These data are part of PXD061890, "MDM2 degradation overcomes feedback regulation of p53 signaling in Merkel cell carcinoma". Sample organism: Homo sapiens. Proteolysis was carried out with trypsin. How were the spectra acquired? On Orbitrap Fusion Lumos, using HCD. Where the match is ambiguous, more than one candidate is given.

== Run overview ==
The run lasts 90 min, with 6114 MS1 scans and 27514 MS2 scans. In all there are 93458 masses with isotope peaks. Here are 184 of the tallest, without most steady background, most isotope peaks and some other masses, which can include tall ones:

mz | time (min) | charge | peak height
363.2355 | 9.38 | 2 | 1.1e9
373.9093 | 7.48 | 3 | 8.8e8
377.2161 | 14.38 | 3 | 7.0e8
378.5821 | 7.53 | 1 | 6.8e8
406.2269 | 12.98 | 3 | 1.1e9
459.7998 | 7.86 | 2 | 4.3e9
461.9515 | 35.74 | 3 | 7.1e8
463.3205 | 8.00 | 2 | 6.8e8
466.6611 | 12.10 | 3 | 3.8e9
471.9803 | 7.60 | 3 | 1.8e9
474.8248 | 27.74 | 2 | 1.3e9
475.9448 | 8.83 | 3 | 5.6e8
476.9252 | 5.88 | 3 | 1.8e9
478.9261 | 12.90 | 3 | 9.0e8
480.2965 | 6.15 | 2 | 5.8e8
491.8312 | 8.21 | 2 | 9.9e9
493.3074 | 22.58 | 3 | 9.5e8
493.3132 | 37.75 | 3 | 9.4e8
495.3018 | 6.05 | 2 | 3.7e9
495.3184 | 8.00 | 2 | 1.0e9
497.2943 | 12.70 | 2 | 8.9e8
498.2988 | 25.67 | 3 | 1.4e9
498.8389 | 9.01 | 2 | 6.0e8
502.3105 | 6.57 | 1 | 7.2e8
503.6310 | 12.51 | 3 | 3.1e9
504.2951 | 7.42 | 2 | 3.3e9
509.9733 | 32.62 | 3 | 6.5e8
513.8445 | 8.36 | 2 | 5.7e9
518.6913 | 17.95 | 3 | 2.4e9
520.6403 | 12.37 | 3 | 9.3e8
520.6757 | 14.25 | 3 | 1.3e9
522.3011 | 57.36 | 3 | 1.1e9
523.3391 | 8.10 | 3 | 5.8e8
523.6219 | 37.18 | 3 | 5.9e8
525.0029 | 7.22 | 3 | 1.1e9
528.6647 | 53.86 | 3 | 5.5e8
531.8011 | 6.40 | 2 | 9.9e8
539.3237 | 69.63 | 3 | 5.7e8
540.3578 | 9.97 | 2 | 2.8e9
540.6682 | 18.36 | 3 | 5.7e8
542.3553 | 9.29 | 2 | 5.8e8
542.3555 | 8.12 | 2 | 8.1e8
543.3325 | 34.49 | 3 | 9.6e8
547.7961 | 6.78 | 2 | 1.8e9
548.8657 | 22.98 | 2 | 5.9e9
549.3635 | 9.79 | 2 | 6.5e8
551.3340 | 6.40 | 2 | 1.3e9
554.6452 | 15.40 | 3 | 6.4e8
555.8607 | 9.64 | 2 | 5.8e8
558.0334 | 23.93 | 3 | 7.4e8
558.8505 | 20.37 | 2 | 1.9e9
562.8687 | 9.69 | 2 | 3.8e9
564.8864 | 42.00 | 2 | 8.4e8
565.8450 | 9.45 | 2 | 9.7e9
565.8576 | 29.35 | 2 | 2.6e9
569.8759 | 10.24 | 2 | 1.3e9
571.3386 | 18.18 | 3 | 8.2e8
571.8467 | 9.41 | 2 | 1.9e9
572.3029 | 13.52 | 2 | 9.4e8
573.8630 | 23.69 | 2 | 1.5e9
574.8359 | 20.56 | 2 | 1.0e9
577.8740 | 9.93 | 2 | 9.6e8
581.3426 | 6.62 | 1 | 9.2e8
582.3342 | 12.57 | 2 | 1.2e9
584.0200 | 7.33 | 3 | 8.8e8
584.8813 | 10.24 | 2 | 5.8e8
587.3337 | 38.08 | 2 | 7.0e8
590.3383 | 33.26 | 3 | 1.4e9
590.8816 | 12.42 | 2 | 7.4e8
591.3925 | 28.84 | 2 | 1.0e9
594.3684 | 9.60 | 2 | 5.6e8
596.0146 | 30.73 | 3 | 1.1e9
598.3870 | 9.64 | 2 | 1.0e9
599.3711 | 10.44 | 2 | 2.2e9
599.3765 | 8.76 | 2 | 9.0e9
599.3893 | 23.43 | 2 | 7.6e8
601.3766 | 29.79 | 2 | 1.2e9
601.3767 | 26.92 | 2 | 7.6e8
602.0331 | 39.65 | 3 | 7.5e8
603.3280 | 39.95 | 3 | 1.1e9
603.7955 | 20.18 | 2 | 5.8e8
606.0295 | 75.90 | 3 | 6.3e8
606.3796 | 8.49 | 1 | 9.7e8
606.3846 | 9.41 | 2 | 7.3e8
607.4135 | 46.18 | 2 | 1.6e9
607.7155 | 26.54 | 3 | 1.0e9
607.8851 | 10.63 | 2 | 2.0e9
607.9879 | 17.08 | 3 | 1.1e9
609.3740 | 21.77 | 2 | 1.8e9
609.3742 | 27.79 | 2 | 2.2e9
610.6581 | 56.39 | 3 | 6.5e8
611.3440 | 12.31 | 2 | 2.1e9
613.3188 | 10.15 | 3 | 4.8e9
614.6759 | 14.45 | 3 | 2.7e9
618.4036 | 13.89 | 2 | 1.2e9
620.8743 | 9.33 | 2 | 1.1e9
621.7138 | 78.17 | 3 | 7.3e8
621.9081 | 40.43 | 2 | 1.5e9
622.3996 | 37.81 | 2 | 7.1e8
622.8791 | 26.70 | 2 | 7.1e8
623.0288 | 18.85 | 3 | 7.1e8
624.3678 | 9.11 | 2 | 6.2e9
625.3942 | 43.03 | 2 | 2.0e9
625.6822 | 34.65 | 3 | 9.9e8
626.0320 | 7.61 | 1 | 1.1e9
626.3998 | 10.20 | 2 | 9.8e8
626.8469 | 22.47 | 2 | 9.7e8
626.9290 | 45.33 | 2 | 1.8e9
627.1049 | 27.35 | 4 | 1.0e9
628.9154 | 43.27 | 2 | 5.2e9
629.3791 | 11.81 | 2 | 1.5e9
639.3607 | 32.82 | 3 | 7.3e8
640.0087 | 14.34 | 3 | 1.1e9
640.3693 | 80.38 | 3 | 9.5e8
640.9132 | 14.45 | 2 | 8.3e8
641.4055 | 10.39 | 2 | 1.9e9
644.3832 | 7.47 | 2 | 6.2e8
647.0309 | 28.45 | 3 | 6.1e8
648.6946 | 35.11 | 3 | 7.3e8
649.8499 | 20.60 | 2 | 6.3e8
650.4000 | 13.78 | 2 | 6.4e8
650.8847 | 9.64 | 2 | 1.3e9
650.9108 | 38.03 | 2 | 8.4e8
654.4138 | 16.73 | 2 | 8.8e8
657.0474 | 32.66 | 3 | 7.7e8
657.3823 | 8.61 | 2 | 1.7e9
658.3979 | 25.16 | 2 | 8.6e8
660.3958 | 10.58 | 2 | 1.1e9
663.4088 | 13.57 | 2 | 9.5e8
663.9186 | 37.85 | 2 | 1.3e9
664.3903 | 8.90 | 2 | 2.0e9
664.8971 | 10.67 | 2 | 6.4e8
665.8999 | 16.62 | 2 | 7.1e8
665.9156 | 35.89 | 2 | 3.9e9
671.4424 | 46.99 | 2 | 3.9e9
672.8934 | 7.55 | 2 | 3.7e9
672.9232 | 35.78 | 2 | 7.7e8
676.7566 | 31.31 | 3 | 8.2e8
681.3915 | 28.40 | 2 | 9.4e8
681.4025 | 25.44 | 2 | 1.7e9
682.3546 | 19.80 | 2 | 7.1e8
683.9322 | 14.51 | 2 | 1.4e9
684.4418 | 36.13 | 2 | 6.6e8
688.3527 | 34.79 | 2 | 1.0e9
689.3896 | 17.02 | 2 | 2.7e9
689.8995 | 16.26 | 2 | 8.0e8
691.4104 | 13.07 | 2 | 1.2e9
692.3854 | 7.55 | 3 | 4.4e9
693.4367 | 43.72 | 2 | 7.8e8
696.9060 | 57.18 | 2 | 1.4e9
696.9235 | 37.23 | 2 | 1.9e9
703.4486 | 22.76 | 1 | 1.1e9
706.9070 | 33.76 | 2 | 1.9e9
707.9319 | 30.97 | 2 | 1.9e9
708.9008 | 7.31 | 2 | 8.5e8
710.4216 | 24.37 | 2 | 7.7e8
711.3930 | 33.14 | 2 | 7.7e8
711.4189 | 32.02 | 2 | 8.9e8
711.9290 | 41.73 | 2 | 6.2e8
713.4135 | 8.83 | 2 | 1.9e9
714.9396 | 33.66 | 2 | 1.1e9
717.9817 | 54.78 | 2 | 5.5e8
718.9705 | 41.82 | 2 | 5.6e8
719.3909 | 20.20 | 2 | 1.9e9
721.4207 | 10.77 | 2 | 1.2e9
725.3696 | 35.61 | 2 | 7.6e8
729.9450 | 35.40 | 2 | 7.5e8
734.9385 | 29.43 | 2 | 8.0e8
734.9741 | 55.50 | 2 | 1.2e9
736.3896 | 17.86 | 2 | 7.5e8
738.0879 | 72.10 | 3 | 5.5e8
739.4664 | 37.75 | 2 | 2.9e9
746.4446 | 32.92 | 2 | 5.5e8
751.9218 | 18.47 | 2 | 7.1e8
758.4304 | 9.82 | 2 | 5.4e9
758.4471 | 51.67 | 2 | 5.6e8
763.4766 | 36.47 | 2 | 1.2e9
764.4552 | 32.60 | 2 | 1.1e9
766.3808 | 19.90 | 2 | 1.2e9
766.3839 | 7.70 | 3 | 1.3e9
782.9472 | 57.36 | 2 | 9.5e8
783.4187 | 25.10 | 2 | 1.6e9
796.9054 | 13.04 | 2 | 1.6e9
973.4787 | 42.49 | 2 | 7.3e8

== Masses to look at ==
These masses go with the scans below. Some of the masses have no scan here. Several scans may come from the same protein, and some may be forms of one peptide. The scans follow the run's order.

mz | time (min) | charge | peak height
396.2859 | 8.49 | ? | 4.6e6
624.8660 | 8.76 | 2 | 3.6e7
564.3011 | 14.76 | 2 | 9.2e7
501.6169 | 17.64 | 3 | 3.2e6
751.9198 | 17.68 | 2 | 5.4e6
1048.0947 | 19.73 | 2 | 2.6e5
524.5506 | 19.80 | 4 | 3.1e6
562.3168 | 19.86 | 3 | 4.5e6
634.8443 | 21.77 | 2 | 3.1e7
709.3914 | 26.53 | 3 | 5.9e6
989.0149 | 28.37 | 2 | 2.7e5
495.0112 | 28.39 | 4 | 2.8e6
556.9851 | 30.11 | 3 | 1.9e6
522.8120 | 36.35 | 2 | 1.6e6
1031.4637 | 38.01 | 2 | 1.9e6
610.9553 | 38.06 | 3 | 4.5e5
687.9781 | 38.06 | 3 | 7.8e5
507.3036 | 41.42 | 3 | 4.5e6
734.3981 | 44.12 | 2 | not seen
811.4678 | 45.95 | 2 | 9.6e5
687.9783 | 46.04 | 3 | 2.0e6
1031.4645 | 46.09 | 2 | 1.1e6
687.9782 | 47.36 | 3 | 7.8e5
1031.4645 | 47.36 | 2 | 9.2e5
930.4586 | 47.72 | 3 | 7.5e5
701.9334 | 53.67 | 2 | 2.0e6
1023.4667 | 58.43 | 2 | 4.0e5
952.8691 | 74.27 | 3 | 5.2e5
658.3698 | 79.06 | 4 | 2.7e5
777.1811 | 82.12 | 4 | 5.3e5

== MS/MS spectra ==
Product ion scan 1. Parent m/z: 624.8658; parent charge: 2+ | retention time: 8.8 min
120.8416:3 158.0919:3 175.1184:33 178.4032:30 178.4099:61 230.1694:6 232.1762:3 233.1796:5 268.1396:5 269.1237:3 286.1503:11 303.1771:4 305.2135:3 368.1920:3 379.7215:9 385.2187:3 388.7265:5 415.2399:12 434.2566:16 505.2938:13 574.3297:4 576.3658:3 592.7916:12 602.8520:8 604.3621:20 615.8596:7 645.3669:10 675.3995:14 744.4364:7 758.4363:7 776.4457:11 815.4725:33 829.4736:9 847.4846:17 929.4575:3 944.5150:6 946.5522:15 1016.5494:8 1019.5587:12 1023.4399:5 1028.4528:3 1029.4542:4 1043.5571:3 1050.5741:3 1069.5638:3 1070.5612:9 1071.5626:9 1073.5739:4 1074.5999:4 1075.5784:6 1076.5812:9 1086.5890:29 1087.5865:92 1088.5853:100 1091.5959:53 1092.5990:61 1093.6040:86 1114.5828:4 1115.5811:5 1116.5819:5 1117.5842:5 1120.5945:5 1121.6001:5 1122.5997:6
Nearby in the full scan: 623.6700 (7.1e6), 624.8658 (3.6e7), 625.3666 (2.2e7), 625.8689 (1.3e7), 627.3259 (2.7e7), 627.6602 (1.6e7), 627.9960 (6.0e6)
Fragment ions: {"y1": 175.1184, "y2": 303.1771, "y5": 574.3297, "y6": 645.3669, "y7": 744.4364, "y8": 815.4725, "b1": 434.2566, "b2": 505.2938, "b3": 604.3621, "b4": 675.3995, "b5": 776.4457, "b6": 847.4846, "b7": 946.5522, "y1-NH3": 158.0919, "y2-NH3": 286.1503, "y3-NH3": 385.2187, "b5-H2O": 758.4363, "b6-H2O": 829.4736, "a3": 576.3658, "parent-H2O²⁺": 615.8596, "tag ion": 305.2135}
Best candidate: (tmtpro)-EAVATAVQR (very high, 99%)

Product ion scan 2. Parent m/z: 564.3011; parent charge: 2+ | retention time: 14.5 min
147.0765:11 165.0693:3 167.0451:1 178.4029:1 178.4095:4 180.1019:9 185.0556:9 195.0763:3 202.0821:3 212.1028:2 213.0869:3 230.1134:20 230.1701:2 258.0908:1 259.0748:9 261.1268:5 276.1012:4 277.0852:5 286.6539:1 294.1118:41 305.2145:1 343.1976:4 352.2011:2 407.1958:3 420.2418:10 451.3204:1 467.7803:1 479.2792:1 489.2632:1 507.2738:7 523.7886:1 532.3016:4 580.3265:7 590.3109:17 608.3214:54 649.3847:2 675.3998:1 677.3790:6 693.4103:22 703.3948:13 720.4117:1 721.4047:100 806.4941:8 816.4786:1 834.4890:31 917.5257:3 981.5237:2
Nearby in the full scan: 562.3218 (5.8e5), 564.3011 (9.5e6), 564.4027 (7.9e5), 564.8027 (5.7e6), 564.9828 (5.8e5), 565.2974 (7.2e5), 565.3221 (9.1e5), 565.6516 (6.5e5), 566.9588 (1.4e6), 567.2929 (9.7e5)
Fragment ions: {"y1": 147.0765, "y2": 294.1118, "y3": 407.1958, "b1": 420.2418, "b2": 507.2738, "b3": 608.3214, "b4": 721.4047, "b5": 834.4890, "b6": 981.5237, "y2-CH4SO": 230.1134, "y2-H2O": 276.1012, "y2-NH3": 277.0852, "y3-CH4SO": 343.1976, "b2-H2O": 489.2632, "b3-H2O": 590.3109, "b4-H2O": 703.3948, "b5-H2O": 816.4786, "b6-CH4SO": 917.5257, "a2": 479.2792, "a3": 580.3265, "a4": 693.4103, "a5": 806.4941, "parent-CH4SO²⁺": 532.3016, "int IM(ox)": 261.1268, "tag ion": 305.2145}
Best candidate: (tmtpro)-DSTLIM(ox)Q (very high, 99%)

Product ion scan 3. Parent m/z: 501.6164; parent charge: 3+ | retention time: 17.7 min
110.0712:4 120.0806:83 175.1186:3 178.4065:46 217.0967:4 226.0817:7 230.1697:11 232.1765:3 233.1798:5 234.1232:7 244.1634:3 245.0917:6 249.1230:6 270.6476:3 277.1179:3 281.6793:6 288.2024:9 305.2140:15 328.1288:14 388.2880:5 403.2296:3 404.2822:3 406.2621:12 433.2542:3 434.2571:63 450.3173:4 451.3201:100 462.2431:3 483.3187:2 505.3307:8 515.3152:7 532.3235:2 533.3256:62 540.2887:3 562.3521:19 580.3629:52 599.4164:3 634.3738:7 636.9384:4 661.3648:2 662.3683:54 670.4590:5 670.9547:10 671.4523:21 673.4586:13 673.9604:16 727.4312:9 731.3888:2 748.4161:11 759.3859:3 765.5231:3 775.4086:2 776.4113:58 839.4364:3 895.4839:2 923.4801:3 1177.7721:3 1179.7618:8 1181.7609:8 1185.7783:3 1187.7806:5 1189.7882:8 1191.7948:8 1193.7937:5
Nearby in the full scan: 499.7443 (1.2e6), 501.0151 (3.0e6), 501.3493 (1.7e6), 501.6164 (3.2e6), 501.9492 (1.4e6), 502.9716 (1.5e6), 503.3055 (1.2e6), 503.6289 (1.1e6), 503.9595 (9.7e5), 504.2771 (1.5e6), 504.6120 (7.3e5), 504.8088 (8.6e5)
Fragment ions: {"y1": 451.3201, "y2": 580.3629, "y3": 727.4312, "b1": 434.2571, "b2": 533.3256, "b3": 662.3683, "b4": 776.4113, "b5": 923.4801, "y2-H2O": 562.3521, "y2-H2O²⁺": 281.6793, "b2-H2O": 515.3152, "b4-NH3": 759.3859, "a1": 406.2621, "a2": 505.3307, "a3": 634.3738, "a4": 748.4161, "a5": 895.4839, "int FE-CO": 249.1230, "int FE": 277.1179, "imm. F": 120.0806, "tag ion": 305.2140}
Best candidate: (tmtpro)-EVENFEK(tmtpro) (very high, 99%)

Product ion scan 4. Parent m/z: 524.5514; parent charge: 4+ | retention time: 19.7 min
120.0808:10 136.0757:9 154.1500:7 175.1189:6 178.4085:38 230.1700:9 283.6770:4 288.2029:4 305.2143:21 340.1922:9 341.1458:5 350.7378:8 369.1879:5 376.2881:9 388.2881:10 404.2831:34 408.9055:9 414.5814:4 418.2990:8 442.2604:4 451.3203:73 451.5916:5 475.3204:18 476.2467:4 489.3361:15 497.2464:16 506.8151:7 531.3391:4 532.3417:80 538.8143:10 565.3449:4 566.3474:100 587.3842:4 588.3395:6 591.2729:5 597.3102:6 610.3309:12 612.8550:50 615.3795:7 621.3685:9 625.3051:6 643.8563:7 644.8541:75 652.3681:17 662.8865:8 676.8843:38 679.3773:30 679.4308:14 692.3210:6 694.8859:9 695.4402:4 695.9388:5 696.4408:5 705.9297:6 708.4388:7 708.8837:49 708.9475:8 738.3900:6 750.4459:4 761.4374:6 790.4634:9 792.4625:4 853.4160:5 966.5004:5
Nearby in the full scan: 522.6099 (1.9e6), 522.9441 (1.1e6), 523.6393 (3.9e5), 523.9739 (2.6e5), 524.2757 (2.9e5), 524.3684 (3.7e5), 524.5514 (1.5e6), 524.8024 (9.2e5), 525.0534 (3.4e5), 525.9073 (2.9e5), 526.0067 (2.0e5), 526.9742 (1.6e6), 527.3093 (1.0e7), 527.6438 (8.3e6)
Fragment ions: {"y1": 451.3203, "y2": 566.3474, "y2²⁺": 283.6770, "y3": 679.4308, "y7²⁺": 588.3395, "y8²⁺": 652.3681, "b1": 404.2831, "b2": 475.3204, "b3": 532.3417, "b4": 679.3773, "b5": 792.4625, "b7²⁺": 538.8143, "b9²⁺": 644.8541, "b10²⁺": 708.8837, "y4-NH3": 790.4634, "y8-NH3²⁺": 643.8563, "b4-CH4SO": 615.3795, "a1": 376.2881, "int PDQ": 341.1458, "int RPD": 369.1879, "int QRPD": 497.2464, "tag ion": 305.2143}
Best candidate: (tmtpro)-VAGM(ox)LQRPDQLDK(tmtpro) (very high, 99%)

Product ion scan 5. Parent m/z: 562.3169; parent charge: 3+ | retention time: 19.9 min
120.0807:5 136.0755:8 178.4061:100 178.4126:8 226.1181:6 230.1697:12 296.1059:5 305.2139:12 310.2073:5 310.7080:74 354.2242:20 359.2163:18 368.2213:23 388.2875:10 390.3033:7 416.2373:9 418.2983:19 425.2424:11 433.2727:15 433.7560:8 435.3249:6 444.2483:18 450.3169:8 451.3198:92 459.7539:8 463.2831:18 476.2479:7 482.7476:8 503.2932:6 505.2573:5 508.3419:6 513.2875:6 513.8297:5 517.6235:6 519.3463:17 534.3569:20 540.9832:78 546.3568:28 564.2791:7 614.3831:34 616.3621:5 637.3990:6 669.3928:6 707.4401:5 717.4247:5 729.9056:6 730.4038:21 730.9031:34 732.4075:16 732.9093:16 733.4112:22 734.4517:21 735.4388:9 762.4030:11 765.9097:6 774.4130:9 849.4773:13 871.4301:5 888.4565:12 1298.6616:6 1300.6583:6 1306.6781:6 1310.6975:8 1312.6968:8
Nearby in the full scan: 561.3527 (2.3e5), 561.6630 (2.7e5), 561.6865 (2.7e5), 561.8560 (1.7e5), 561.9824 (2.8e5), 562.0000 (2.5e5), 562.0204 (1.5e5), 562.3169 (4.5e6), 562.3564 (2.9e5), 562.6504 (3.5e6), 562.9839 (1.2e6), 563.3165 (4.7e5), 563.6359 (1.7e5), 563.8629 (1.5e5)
Fragment ions: {"y1": 451.3198, "y2": 637.3990, "y3": 734.4517, "y4": 849.4773, "y4²⁺": 425.2424, "y5²⁺": 503.2932, "b1": 418.2983, "b5²⁺": 476.2479, "y3-NH3": 717.4247, "y3-NH3²⁺": 359.2163, "y4-H2O²⁺": 416.2373, "b3-CH4SO": 616.3621, "a1": 390.3033, "parent-CH4SO³⁺": 540.9832, "tag ion": 305.2139}
Best candidate: (tmtpro)-LM(ox)DRDPWK(tmtpro) (very high, 99%)

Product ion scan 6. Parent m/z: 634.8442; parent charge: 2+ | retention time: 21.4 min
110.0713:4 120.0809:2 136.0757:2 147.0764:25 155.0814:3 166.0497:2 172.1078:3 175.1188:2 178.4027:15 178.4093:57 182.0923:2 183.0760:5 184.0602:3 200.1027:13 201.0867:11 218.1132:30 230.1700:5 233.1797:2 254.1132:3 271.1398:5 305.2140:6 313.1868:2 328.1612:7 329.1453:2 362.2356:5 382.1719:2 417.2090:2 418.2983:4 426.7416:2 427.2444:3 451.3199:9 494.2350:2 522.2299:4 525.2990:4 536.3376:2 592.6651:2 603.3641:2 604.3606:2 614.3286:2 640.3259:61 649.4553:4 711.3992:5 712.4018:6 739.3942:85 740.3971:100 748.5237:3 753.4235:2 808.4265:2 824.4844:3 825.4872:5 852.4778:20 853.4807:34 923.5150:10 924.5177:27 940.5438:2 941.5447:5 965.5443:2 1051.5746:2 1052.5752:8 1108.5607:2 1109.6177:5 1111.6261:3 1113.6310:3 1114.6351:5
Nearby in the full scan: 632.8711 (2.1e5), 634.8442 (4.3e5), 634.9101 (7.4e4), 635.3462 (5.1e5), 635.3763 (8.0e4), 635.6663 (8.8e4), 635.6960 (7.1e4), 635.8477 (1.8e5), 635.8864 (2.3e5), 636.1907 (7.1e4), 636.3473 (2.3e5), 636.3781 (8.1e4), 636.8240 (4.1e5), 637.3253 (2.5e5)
Fragment ions: {"y1": 147.0764, "y2": 218.1132, "y4": 417.2090, "b1": 362.2356, "b2": 525.2990, "b3": 640.3259, "b4": 739.3942, "b5": 852.4778, "b6": 923.5150, "b7": 1051.5746, "y2-H2O": 200.1027, "y2-NH3": 201.0867, "y3-H2O": 328.1612, "y3-NH3": 329.1453, "a4": 711.3992, "a5": 824.4844, "int AQA": 271.1398, "int IAQ": 313.1868, "imm. Y": 136.0757, "tag ion": 305.2140}
Best candidate: (tmtpro)-GYDVIAQAQ (very high, 99%)

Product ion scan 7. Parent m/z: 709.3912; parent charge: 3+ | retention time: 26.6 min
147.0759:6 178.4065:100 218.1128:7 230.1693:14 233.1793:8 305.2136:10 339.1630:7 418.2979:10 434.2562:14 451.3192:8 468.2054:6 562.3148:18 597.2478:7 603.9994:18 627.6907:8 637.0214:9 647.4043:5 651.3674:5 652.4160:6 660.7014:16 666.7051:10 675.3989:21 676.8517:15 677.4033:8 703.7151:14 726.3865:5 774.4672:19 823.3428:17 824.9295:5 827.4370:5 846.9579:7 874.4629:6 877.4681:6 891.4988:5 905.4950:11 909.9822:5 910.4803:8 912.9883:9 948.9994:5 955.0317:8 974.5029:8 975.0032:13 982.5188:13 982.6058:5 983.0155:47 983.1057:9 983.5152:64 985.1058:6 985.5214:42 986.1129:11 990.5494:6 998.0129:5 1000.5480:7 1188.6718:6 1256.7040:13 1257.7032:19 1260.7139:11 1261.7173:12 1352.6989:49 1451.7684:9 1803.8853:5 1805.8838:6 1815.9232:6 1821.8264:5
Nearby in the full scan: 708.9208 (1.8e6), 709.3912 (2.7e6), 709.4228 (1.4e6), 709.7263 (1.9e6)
Fragment ions: no assignments
Best candidate: unassigned

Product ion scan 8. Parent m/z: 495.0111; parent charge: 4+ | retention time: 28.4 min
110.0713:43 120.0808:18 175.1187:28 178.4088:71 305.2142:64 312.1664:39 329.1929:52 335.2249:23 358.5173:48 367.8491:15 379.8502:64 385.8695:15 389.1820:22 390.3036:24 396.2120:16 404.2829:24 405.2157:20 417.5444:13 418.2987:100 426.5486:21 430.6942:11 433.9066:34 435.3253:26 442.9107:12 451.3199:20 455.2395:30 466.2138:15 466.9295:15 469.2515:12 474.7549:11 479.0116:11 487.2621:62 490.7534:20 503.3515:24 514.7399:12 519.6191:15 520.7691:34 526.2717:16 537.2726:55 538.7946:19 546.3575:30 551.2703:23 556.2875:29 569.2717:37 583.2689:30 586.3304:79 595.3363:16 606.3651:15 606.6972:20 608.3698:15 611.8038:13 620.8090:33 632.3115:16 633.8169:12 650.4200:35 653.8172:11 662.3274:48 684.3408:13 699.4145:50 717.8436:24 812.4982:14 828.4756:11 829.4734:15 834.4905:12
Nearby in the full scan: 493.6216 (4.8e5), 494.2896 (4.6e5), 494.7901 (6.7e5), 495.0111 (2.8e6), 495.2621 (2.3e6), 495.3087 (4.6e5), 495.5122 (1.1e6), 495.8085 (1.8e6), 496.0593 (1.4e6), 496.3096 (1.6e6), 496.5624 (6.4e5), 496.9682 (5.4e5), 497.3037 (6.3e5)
Fragment ions: {"y1": 175.1187, "y3": 329.1929, "y5": 487.2621, "y6": 586.3304, "y7": 699.4145, "y8": 812.4982, "b1": 418.2987, "b2": 546.3575, "b7²⁺": 583.2689, "y3-NH3": 312.1664, "y5-H2O": 469.2515, "y12-H2O²⁺": 633.8169, "a1": 390.3036, "parent-CH4SO⁴⁺": 479.0116, "parent-NH3⁴⁺": 490.7534, "imm. H": 110.0713, "tag ion": 305.2142}
Best candidate: (tmtpro)-LQM(ox)EAPHIIVGTPGR with a calcium ion in place of two protons (+37.947 Da) (unlocalised) (high, 90%)

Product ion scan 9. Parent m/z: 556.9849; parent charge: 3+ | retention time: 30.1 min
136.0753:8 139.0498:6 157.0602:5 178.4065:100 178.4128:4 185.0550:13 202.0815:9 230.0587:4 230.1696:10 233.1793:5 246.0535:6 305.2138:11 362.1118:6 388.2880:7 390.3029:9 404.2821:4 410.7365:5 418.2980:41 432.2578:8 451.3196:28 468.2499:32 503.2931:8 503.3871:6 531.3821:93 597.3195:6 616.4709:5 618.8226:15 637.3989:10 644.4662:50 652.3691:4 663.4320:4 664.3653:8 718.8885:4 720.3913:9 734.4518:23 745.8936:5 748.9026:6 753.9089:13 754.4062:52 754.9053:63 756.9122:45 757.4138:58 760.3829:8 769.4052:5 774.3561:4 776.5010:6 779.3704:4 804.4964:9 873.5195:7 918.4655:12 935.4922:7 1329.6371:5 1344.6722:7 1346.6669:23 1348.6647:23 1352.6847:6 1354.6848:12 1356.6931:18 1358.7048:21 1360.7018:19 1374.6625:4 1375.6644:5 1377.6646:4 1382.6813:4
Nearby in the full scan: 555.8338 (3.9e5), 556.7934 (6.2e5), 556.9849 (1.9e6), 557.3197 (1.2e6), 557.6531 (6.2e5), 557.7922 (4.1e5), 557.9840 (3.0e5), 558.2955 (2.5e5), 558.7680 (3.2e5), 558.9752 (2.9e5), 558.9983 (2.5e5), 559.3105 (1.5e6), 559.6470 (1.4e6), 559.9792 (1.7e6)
Against scan 5, this peptide measures about 16.00 Da lighter. The peaks in common include scan 5's b1, y1, y2, y3 and y5²⁺. Shifted by that mass, divided by the ion's charge: that scan's b5²⁺ to 468.2499.
Fragment ions: {"y1": 451.3196, "y2": 637.3989, "y3": 734.4518, "y5²⁺": 503.2931, "b1": 418.2980, "b3": 664.3653, "b4²⁺": 410.7365, "b5": 935.4922, "b5²⁺": 468.2499, "b5-NH3": 918.4655, "a1": 390.3029, "tag ion": 305.2138}
Best candidate: (tmtpro)-LMDRDPWK(tmtpro) (very high, 99%)

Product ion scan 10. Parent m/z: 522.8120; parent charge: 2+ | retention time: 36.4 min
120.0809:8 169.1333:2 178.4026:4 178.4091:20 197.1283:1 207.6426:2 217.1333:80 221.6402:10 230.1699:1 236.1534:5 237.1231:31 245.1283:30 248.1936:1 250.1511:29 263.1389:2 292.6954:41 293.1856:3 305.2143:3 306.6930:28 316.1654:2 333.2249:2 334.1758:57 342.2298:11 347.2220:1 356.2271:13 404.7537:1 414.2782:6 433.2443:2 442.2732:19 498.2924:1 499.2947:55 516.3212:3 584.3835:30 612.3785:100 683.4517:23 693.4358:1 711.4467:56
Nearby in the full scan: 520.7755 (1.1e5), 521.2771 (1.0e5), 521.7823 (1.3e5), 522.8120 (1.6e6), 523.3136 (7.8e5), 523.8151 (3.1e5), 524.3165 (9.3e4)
Fragment ions: {"y2": 237.1231, "y3": 334.1758, "y4": 433.2443, "b1": 442.2732, "b2": 499.2947, "b3": 612.3785, "b4": 711.4467, "b4²⁺": 356.2271, "b5²⁺": 404.7537, "y3-H2O": 316.1654, "b4-H2O": 693.4358, "b4-H2O²⁺": 347.2220, "a1": 414.2782, "a3": 584.3835, "a4": 683.4517, "int VP-CO": 169.1333, "int VP": 197.1283, "int PF-CO": 217.1333, "int PF": 245.1283, "imm. F": 120.0809, "tag ion": 305.2143}
Best candidate: (tmtpro)-HGLVPFA (very high, 98%)

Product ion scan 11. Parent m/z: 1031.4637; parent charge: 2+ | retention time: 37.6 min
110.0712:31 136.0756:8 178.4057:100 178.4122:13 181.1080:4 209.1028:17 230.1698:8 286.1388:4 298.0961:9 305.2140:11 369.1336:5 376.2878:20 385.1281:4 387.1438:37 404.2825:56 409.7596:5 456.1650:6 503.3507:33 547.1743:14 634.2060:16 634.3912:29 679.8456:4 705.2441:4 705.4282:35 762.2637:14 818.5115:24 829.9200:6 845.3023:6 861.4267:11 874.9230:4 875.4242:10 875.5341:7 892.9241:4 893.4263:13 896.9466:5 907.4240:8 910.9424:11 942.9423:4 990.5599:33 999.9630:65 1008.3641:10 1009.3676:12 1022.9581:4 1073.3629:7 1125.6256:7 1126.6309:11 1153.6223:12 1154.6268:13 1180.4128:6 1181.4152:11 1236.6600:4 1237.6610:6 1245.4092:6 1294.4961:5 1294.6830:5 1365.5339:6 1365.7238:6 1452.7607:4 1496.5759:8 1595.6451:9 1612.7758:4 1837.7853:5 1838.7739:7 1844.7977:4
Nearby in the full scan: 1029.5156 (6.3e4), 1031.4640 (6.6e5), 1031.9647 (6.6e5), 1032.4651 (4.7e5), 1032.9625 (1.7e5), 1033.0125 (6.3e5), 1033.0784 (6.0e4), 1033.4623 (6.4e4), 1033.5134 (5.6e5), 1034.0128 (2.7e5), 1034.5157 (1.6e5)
Fragment ions: {"y3": 387.1438, "y4": 547.1743, "y5": 634.2060, "y6": 705.2441, "y7": 762.2637, "b1": 404.2825, "b2": 503.3507, "b3": 634.3912, "b4": 705.4282, "b5": 818.5115, "b6": 875.5341, "b7": 990.5599, "b8": 1153.6223, "y3-H2O": 369.1336, "y8-CH4SO": 845.3023, "y9-CH4SO": 1008.3641, "y11-CH4SO": 1180.4128, "b9-CH4SO": 1236.6600, "a1": 376.2878, "a8": 1125.6256, "int HA-CO": 181.1080, "int HA": 209.1028, "int LGD": 286.1388, "int C(cam)H": 298.0961, "int SC(cam)H": 385.1281, "int ASC(cam)H": 456.1650, "imm. H": 110.0712, "imm. Y": 136.0756, "tag ion": 305.2140, "y9-CH4SO 13C": 1009.3676, "b8 13C": 1154.6268, "b9-CH4SO 13C": 1237.6610}
Best candidate: (tmtpro)-VVMALGDYM(ox)GASC(cam)HAC(cam) (very high, 99%)

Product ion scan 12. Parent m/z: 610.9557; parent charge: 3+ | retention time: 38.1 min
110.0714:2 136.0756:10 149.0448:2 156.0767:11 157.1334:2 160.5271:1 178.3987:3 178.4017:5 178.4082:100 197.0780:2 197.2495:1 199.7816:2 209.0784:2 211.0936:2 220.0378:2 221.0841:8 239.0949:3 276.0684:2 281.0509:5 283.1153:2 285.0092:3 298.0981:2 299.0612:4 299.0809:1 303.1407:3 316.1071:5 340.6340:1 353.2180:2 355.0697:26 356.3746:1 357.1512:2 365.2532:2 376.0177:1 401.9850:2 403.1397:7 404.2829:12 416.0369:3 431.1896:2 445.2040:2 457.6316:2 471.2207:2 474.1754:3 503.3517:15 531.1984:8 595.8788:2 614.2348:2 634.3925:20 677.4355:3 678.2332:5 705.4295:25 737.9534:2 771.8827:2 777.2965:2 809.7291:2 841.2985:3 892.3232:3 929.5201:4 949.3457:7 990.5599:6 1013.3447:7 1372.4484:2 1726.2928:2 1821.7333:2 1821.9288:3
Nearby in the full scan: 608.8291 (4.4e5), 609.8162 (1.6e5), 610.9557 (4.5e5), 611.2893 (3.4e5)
Against scan 11, the neutral mass is about 231.07 Da lighter. Recurring here: that scan's b1, b2, b3, b4 and b7. Moved by the same mass: that scan's y3 to 156.0767 (y1 here), y4 to 316.1071 (y2 here), y5 to 403.1397 (y3 here), y6 to 474.1754 (y4 here), y7 to 531.1984 (y5 here).
Fragment ions: {"y1": 156.0767, "y2": 316.1071, "y3": 403.1397, "y4": 474.1754, "y5": 531.1984, "y6": 678.2332, "y7": 841.2985, "y9": 1013.3447, "b1": 404.2829, "b2": 503.3517, "b3": 634.3925, "b4": 705.4295, "b7": 990.5599, "y2-H2O": 298.0981, "y6-CH4SO": 614.2348, "y7-CH4SO": 777.2965, "y8-CH4SO": 892.3232, "y9-CH4SO": 949.3457, "a4": 677.4355, "imm. H": 110.0714, "imm. Y": 136.0756}
Best candidate: (tmtpro)-VVMALGDYM(ox)GASC(cam)H (very high, 99%)

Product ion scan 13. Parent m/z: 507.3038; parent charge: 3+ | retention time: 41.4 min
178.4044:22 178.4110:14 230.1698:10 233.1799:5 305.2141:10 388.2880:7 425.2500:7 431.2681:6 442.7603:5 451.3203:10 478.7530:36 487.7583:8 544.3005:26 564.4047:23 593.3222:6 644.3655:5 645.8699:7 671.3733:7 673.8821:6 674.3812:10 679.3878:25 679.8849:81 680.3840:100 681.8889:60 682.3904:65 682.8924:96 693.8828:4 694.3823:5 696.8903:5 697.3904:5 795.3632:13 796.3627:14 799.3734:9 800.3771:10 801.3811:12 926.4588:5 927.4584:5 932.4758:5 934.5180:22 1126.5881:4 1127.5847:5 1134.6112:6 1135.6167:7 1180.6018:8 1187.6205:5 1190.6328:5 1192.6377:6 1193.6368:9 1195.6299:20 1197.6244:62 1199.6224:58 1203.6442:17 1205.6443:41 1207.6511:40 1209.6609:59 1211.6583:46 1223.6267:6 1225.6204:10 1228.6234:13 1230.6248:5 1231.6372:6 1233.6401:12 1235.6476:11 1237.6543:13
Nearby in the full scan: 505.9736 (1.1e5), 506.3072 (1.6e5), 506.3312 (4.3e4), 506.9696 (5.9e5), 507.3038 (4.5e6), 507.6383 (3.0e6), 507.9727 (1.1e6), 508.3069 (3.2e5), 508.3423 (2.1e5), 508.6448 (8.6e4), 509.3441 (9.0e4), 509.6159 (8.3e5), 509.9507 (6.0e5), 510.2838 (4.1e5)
Fragment ions: no assignments
Best candidate: no confident match

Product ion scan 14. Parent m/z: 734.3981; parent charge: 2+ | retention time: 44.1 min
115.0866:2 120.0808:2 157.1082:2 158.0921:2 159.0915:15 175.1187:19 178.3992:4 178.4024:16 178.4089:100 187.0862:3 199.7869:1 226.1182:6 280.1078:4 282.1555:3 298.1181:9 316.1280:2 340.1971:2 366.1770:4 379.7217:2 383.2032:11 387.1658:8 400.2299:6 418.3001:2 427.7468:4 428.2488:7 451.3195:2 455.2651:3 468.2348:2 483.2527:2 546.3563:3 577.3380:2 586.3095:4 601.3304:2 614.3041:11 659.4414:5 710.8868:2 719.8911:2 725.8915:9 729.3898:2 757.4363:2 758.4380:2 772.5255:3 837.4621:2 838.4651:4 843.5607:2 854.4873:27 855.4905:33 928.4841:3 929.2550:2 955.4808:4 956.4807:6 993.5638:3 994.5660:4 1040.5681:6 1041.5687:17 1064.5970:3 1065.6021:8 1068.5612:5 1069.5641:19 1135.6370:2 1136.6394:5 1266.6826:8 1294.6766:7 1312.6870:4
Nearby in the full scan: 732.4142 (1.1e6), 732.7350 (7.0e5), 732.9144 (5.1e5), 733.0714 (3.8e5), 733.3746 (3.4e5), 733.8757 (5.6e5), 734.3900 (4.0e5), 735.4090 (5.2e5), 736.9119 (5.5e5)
Fragment ions: {"y1": 175.1187, "y3": 400.2299, "y6": 757.4363, "y7": 854.4873, "y7²⁺": 427.7468, "b2": 316.1280, "b3": 387.1658, "b5": 614.3041, "b8": 955.4808, "b9": 1068.5612, "y1-H2O": 157.1082, "y1-NH3": 158.0921, "y3-NH3": 383.2032, "y7-NH3": 837.4621, "y8-NH3": 993.5638, "y9-NH3": 1064.5970, "y10-NH3": 1135.6370, "b2-H2O": 298.1181, "a5": 586.3095, "a9": 1040.5681, "int PPFL": 455.2651, "imm. F": 120.0808, "imm. W": 159.0915}
Best candidate: (ac)-SWAARPPFLPQR (high, 95%)

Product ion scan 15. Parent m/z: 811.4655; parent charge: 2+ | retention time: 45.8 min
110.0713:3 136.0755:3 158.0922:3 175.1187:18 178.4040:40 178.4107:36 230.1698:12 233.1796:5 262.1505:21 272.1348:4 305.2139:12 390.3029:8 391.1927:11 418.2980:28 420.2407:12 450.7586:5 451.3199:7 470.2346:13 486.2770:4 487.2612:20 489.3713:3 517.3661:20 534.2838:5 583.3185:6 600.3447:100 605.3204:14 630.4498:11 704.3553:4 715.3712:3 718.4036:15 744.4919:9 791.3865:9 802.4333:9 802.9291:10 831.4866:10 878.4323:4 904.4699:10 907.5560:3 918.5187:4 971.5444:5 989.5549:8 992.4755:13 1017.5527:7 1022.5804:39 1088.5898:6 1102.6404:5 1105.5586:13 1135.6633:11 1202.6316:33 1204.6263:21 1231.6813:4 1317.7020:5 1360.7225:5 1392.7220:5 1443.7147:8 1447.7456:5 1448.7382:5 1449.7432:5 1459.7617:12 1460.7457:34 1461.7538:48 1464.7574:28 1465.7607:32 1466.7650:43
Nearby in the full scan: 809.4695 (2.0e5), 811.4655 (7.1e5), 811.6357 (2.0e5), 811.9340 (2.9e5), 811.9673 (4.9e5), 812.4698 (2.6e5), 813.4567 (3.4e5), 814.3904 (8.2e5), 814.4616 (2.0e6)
Fragment ions: {"y1": 175.1187, "y4": 487.2612, "y5": 600.3447, "y6": 715.3712, "y7": 878.4323, "y8": 992.4755, "y9": 1105.5586, "y10": 1204.6263, "b1": 418.2980, "b2": 517.3661, "b3": 630.4498, "b4": 744.4919, "b5": 907.5560, "b6": 1022.5804, "b7": 1135.6633, "y1-NH3": 158.0922, "y2-NH3": 272.1348, "y4-NH3": 470.2346, "y5-NH3": 583.3185, "a1": 390.3029, "a2": 489.3713, "imm. Y": 136.0755, "tag ion": 305.2139}
Best candidate: (tmtpro)-LVINYDLPTNR (very high, 99%)

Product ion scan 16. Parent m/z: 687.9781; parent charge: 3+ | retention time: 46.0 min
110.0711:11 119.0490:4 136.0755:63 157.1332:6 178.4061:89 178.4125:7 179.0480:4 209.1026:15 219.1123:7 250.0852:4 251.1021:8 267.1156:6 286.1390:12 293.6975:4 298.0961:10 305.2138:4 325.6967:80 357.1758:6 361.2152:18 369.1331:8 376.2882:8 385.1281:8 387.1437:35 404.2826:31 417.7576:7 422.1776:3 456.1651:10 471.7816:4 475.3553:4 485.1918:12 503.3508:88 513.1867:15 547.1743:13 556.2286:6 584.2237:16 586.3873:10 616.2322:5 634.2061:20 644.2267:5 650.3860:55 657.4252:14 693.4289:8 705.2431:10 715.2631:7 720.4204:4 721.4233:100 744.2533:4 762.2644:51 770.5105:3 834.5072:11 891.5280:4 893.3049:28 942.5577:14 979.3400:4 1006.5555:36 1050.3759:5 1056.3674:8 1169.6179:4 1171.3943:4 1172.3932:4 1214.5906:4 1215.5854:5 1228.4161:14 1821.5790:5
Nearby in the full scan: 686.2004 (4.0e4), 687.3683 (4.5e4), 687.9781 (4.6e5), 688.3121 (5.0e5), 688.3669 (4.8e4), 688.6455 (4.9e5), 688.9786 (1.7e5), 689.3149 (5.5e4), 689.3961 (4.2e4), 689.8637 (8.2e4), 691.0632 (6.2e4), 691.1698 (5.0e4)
Same neutral mass as scan 11, at another charge, but 8 min later. A modification may sit on another residue here, which would move the fragments between the two sites. Recurring here: scan 11's b1, b2, y3, y4, y5, y6 and y7.
Fragment ions: {"y1": 179.0480, "y2": 250.0852, "y3": 387.1437, "y4": 547.1743, "y5": 634.2061, "y6": 705.2431, "y7": 762.2644, "y8": 893.3049, "y9": 1056.3674, "y10": 1171.3943, "y11": 1228.4161, "b1": 404.2826, "b2": 503.3508, "b3": 650.3860, "b4": 721.4233, "b5": 834.5072, "b6": 891.5280, "b7": 1006.5555, "b8": 1169.6179, "y3-H2O": 369.1331, "y7-H2O": 744.2533, "b3-CH4SO": 586.3873, "b4-CH4SO": 657.4252, "b5-CH4SO": 770.5105, "b7-CH4SO": 942.5577, "a1": 376.2882, "a2": 475.3553, "a4": 693.4289, "int HA": 209.1026, "int LGD": 286.1390, "int C(cam)H": 298.0961, "int ALGD": 357.1758, "int SC(cam)H": 385.1281, "int ASC(cam)H": 456.1651, "imm. H": 110.0711, "imm. Y": 136.0755, "tag ion": 305.2138, "y10 13C": 1172.3932}
Best candidate: (tmtpro)-VVM(ox)ALGDYMGASC(cam)HAC(cam) (very high, 99%)

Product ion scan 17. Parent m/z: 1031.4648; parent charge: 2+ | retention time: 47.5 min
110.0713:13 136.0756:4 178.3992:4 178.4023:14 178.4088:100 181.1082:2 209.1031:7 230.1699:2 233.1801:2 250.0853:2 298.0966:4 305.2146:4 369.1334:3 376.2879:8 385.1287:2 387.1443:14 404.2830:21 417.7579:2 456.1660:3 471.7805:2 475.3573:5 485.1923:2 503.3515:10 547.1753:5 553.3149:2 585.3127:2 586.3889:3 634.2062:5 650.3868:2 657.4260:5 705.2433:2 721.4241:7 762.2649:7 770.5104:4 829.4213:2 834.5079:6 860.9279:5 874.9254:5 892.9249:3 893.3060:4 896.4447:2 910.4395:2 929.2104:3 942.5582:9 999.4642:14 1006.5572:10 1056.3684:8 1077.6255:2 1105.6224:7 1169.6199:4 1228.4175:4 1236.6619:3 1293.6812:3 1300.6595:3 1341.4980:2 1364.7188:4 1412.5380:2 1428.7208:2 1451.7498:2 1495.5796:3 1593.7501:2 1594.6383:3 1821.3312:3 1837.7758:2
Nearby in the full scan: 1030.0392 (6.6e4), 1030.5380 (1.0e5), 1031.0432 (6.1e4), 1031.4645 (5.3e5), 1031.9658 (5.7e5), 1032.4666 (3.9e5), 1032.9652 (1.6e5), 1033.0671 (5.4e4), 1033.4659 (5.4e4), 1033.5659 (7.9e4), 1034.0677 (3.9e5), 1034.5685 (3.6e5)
The same precursor as scan 11, but 10 min later. A modification may sit on another residue here, which would move the fragments between the two sites. The peaks in common include scan 11's b1, b2, y3, y4, y5, y6 and y7.
Fragment ions: {"y2": 250.0853, "y3": 387.1443, "y4": 547.1753, "y5": 634.2062, "y6": 705.2433, "y7": 762.2649, "y8": 893.3060, "y9": 1056.3684, "y11": 1228.4175, "y12": 1341.4980, "y13": 1412.5380, "b1": 404.2830, "b2": 503.3515, "b3": 650.3868, "b4": 721.4241, "b5": 834.5079, "b7": 1006.5572, "b8": 1169.6199, "b9": 1300.6595, "b11": 1428.7208, "y3-H2O": 369.1334, "y14-CH4SO": 1495.5796, "y15-CH4SO": 1594.6383, "b3-CH4SO": 586.3889, "b4-CH4SO": 657.4260, "b5-CH4SO": 770.5104, "b7-CH4SO": 942.5582, "b8-CH4SO": 1105.6224, "b9-CH4SO": 1236.6619, "b10-CH4SO": 1293.6812, "b11-CH4SO": 1364.7188, "b12-CH4SO": 1451.7498, "a1": 376.2879, "a2": 475.3573, "parent-CH4SO²⁺": 999.4642, "int SC(cam)H": 385.1287, "int ASC(cam)H": 456.1660, "imm. H": 110.0713, "imm. Y": 136.0756, "tag ion": 305.2146}
Best candidate: (tmtpro)-VVM(ox)ALGDYMGASC(cam)HAC(cam) (very high, 99%)

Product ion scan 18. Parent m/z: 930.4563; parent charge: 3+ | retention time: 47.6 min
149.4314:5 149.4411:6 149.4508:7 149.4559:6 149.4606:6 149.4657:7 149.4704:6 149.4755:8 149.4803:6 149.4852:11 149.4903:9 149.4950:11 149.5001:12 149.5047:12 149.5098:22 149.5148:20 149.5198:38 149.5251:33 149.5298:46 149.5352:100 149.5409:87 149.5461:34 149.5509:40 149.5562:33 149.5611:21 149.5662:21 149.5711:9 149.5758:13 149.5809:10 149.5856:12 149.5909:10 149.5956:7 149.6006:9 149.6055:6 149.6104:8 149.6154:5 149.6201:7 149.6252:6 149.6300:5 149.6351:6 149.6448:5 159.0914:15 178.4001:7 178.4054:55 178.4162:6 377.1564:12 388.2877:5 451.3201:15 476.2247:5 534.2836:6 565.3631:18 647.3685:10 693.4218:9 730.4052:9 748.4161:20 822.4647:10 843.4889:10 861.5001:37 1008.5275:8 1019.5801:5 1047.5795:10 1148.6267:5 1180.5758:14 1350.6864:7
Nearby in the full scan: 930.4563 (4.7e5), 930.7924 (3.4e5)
Fragment ions: {"y1": 451.3201, "y2": 565.3631, "y3": 693.4218, "y4": 822.4647, "y6": 1008.5275, "y8": 1180.5758, "b2": 534.2836, "b3": 647.3685, "b4": 748.4161, "b5": 861.5001, "b6": 1047.5795, "b7": 1148.6267, "b9": 1350.6864, "b4-H2O": 730.4052, "b5-H2O": 843.4889, "a6": 1019.5801, "imm. W": 159.0914}
Best candidate: (tmtpro)-DNLTLWTSDMQGDGEEQNK(tmtpro) (very high, 99%)

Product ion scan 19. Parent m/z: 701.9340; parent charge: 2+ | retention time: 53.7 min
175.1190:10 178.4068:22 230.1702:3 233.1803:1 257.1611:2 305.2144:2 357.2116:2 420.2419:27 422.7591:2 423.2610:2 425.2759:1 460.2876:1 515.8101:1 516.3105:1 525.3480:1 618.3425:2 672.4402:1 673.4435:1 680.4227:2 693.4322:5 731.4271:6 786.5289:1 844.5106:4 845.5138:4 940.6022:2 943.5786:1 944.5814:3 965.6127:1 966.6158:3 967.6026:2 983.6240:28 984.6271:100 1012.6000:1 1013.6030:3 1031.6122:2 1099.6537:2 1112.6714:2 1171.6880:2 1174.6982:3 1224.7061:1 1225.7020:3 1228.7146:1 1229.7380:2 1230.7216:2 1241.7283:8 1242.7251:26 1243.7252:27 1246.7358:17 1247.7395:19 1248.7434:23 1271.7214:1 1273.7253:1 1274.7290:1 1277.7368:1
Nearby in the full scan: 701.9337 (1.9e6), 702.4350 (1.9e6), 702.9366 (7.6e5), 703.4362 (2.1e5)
Fragment ions: {"y1": 175.1190, "y4": 460.2876, "y6": 672.4402, "y9": 983.6240, "b1": 420.2419, "b3": 618.3425, "b4": 731.4271, "b5": 844.5106, "b6": 943.5786, "y2-NH3": 257.1611, "y9-H2O": 965.6127, "b7-H2O": 1012.6000, "int PTLL": 425.2759, "tag ion": 305.2144}
Best candidate: (tmtpro)-DPTLLVSVVR (very high, 99%)

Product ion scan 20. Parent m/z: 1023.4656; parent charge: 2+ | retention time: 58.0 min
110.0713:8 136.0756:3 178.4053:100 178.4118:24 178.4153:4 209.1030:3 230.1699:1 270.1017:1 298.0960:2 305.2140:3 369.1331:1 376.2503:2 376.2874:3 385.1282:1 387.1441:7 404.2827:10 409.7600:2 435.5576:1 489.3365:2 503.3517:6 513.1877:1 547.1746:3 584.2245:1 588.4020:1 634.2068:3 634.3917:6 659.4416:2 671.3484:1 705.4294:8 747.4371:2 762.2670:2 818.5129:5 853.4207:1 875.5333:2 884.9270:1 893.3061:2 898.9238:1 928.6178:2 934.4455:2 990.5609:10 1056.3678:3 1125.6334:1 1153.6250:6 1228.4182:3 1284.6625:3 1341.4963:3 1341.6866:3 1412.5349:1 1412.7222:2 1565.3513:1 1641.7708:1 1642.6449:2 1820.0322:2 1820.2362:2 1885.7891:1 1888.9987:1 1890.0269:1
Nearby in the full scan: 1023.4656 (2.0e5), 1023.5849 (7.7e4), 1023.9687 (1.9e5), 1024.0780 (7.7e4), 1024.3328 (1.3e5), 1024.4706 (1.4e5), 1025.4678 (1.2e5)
Relative to scan 16, this peptide measures about 16.00 Da lighter. The peaks in common include that scan's b2, y3, y4, y5, y7, y8, y9 and y11. Moved by the same mass: that scan's b3 to 634.3917, b4 to 705.4294, b5 to 818.5129, b6 to 875.5333, b7 to 990.5609.
Fragment ions: {"y3": 387.1441, "y4": 547.1746, "y5": 634.2068, "y7": 762.2670, "y8": 893.3061, "y9": 1056.3678, "y11": 1228.4182, "y12": 1341.4963, "y13": 1412.5349, "y15": 1642.6449, "b1": 404.2827, "b2": 503.3517, "b3": 634.3917, "b4": 705.4294, "b5": 818.5129, "b6": 875.5333, "b7": 990.5609, "b8": 1153.6250, "b9": 1284.6625, "b10": 1341.6866, "b11": 1412.7222, "b14²⁺": 898.9238, "b15²⁺": 934.4455, "y3-H2O": 369.1331, "b13-H2O": 1641.7708, "a1": 376.2874, "a8": 1125.6334, "int SC(cam)H": 385.1282, "imm. H": 110.0713, "imm. Y": 136.0756, "tag ion": 305.2140}
Best candidate: (tmtpro)-VVMALGDYMGASC(cam)HAC(cam) (very high, 99%)

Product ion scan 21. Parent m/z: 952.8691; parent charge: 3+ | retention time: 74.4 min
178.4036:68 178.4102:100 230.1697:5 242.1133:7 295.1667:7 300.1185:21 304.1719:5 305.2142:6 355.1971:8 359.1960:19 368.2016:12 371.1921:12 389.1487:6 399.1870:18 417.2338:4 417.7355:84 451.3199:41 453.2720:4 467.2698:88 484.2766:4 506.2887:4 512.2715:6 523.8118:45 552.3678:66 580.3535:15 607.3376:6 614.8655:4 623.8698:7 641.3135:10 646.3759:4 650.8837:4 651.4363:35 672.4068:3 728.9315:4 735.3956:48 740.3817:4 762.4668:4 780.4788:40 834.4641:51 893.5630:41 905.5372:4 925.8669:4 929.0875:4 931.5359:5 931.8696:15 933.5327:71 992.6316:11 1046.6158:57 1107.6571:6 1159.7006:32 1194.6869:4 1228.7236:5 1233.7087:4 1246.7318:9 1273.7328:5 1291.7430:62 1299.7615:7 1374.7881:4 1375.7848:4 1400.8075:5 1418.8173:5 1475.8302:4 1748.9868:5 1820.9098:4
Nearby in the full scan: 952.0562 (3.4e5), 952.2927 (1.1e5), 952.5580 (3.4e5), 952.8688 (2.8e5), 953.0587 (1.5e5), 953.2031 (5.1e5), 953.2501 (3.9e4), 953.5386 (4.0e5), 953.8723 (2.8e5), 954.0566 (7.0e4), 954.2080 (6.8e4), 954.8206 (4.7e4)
Fragment ions: {"y1": 451.3199, "y2": 552.3678, "y3": 651.4363, "y4": 780.4788, "y5": 893.5630, "y6": 992.6316, "y7": 1107.6571, "y8": 1194.6869, "y9": 1291.7430, "y9²⁺": 646.3759, "b2": 506.2887, "b3": 607.3376, "b4": 735.3956, "b5": 834.4641, "b6": 933.5327, "b7": 1046.6158, "b8": 1159.7006, "b9": 1246.7318, "b11": 1418.8173, "y4-H2O": 762.4668, "y9-H2O": 1273.7328, "y10-CH4SO": 1374.7881, "y11-CH4SO": 1475.8302, "b9-H2O": 1228.7236, "b10-H2O": 1299.7615, "b11-H2O": 1400.8075, "a6": 905.5372, "parent-CH4SO³⁺": 931.5359, "int PSD": 300.1185, "int PSDV": 399.1870, "int PSDVL": 512.2715, "int PSDVLE": 641.3135, "tag ion": 305.2142, "parent-CH4SO³⁺ 13C": 931.8696, "y10-CH4SO 13C": 1375.7848}
Best candidate: (tmtpro)-SNTQVVLLSATM(ox)PSDVLEVTK(tmtpro) (very high, 99%)

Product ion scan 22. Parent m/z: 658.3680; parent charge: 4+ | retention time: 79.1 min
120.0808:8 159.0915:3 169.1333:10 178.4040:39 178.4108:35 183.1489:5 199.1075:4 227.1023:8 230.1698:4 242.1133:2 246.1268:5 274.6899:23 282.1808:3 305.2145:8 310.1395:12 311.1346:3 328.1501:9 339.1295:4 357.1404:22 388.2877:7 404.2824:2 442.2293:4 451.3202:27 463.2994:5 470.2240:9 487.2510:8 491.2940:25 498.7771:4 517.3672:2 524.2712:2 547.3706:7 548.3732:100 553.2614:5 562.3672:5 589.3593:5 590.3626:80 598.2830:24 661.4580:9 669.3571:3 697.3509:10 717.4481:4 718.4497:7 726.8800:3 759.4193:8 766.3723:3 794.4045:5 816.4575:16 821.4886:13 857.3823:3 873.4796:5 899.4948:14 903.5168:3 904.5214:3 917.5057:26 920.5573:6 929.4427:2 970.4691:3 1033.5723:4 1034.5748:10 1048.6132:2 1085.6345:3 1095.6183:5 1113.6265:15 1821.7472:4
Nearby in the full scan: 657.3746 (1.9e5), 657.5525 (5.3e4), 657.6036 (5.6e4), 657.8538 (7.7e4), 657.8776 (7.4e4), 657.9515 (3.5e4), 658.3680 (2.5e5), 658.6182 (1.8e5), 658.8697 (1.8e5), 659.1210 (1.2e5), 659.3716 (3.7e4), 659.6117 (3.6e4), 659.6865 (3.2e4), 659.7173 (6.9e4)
Fragment ions: {"y1": 451.3202, "y2": 548.3732, "y2²⁺": 274.6899, "y3": 661.4580, "y4": 821.4886, "y5": 920.5573, "y6": 1048.6132, "y11²⁺": 759.4193, "b1": 491.2940, "b2": 590.3626, "b4": 816.4575, "b5": 917.5057, "b7": 1113.6265, "b5-H2O": 899.4948, "b7-H2O": 1095.6183, "a1": 463.2994, "a2": 562.3672, "a7": 1085.6345, "int TP": 199.1075, "int PE": 227.1023, "int PGS": 242.1133, "int PET-H2O": 310.1395, "int PET": 328.1501, "int PGSD": 357.1404, "int PGSDL": 470.2240, "int PETPV": 524.2712, "int PVPGSD": 553.2614, "int PGSDLQ": 598.2830, "imm. W": 159.0915, "tag ion": 305.2145}
Best candidate: (tmtpro)-WVPETPVPGSDLQVC(cam)LPK(tmtpro) (very high, 99%)

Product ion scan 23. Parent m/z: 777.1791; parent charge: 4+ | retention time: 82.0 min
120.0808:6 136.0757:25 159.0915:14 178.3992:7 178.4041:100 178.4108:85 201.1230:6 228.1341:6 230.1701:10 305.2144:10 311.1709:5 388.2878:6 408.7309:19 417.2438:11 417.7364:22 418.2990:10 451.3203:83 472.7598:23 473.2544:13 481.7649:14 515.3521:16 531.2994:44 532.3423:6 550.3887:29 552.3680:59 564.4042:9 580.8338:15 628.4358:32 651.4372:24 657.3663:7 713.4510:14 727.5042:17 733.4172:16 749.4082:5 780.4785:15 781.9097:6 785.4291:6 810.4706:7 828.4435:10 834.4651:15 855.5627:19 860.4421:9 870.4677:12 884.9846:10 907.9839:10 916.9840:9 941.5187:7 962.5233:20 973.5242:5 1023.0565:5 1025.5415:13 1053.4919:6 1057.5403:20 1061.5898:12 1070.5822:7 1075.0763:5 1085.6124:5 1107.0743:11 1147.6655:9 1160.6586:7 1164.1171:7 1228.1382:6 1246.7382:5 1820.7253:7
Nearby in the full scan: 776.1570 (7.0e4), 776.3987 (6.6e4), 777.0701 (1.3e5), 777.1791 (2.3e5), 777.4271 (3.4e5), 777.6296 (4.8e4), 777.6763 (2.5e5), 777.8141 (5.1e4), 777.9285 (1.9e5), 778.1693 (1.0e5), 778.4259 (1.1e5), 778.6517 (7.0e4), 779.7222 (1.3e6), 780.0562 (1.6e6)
Against scan 21, this peptide measures about 249.10 Da heavier. Shared peaks include that scan's y1, y2, y3 and y4.
Fragment ions: {"y1": 451.3203, "y2": 552.3680, "y3": 651.4372, "y4": 780.4785, "y9²⁺": 657.3663, "y13²⁺": 860.4421, "y14²⁺": 916.9840, "y15²⁺": 973.5242, "y16²⁺": 1023.0565, "b1": 418.2990, "b2": 532.3423, "b4": 733.4172, "b5": 834.4651, "b6": 962.5233, "b7": 1061.5898, "b8": 1160.6586, "y13-CH4SO²⁺": 828.4435, "y14-CH4SO²⁺": 884.9846, "y14-H2O²⁺": 907.9839, "tag ion": 305.2144}
Best candidate: (tmtpro)-LNSNTQVVLLSATM(ox)PSDVLEVTK(tmtpro) + a sodium ion in place of a proton (+21.982 Da) (site open) (high, 90%)

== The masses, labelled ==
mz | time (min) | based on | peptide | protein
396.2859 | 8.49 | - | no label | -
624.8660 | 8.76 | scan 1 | (tmtpro)-EAVATAVQR | EXOC3
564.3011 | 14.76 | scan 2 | (tmtpro)-DSTLIM(ox)Q | YWHAE (or a close relative)
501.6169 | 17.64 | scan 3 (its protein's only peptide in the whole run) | (tmtpro)-EVENFEK(tmtpro) | KIF20B (or a close relative) (rests on one peptide)
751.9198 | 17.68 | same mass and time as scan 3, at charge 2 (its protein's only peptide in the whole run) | (tmtpro)-EVENFEK(tmtpro) | KIF20B (or a close relative) (rests on one peptide)
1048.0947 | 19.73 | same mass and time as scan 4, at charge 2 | (tmtpro)-VAGM(ox)LQRPDQLDK(tmtpro) | EXOC3
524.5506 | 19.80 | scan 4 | (tmtpro)-VAGM(ox)LQRPDQLDK(tmtpro) | EXOC3
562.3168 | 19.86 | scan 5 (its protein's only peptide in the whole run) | (tmtpro)-LM(ox)DRDPWK(tmtpro) | ALKBH4 (rests on one peptide)
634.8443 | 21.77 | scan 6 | (tmtpro)-GYDVIAQAQ | EIF4A1 (or a close relative)
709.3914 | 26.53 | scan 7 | no label | -
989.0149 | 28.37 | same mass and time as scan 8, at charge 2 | (tmtpro)-LQM(ox)EAPHIIVGTPGR with a calcium ion in place of two protons (+37.947 Da); the site is not settled | EIF4A1
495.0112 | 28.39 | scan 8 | (tmtpro)-LQM(ox)EAPHIIVGTPGR with a calcium ion in place of two protons (+37.947 Da); the site is not settled | EIF4A1
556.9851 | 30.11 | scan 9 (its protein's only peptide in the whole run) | (tmtpro)-LMDRDPWK(tmtpro) | ALKBH4 (rests on one peptide)
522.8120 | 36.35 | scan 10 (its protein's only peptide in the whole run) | (tmtpro)-HGLVPFA | SRSF9 (rests on one peptide)
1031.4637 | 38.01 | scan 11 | (tmtpro)-VVMALGDYM(ox)GASC(cam)HAC(cam) | EIF4A1
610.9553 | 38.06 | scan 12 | (tmtpro)-VVMALGDYM(ox)GASC(cam)H | EIF4A1
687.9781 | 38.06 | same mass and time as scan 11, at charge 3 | (tmtpro)-VVMALGDYM(ox)GASC(cam)HAC(cam) | EIF4A1
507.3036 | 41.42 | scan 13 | no label | -
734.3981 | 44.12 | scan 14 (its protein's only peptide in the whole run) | (ac)-SWAARPPFLPQR | RXRB (rests on one peptide)
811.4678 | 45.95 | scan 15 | (tmtpro)-LVINYDLPTNR | EIF4A1 (or a close relative)
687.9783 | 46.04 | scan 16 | (tmtpro)-VVM(ox)ALGDYMGASC(cam)HAC(cam) | EIF4A1
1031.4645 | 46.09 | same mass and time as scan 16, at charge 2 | (tmtpro)-VVM(ox)ALGDYMGASC(cam)HAC(cam) | EIF4A1
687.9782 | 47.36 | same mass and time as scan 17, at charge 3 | (tmtpro)-VVM(ox)ALGDYMGASC(cam)HAC(cam) | EIF4A1
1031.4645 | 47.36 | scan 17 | (tmtpro)-VVM(ox)ALGDYMGASC(cam)HAC(cam) | EIF4A1
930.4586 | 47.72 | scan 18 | (tmtpro)-DNLTLWTSDMQGDGEEQNK(tmtpro) | YWHAE
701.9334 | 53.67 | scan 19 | (tmtpro)-DPTLLVSVVR | EXOC3
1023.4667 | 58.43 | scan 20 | (tmtpro)-VVMALGDYMGASC(cam)HAC(cam) | EIF4A1
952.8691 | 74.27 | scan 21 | (tmtpro)-SNTQVVLLSATM(ox)PSDVLEVTK(tmtpro) | EIF4A1
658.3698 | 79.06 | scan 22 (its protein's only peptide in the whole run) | (tmtpro)-WVPETPVPGSDLQVC(cam)LPK(tmtpro) | GPC3 (rests on one peptide)
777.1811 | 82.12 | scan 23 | (tmtpro)-LNSNTQVVLLSATM(ox)PSDVLEVTK(tmtpro) + a sodium ion in place of a proton (+21.982 Da) (site open) | EIF4A1

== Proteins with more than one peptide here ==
- Scans 1, 4 and 19: 3 peptides of Exocyst complex component 3 (EXOC3, O60645). These scans cover residues 7-28 and 205-214 of its 745 residues.
- Scans 2 and 18: 2 peptides of 14-3-3 protein epsilon (YWHAE, P62258). These scans cover residues 216-222 and 226-244 of its 255 residues. 1 of the peptides could also come from a close relative.
- Scans 6, 8, 11, 12, 15, 16, 17, 20, 21 and 23: 7 peptides of Eukaryotic initiation factor 4A-I (EIF4A1, P60842). These scans cover residues 69-77, 119-134, 147-161, 203-225 and 343-353 of its 406 residues. 2 of the peptides could also come from a close relative.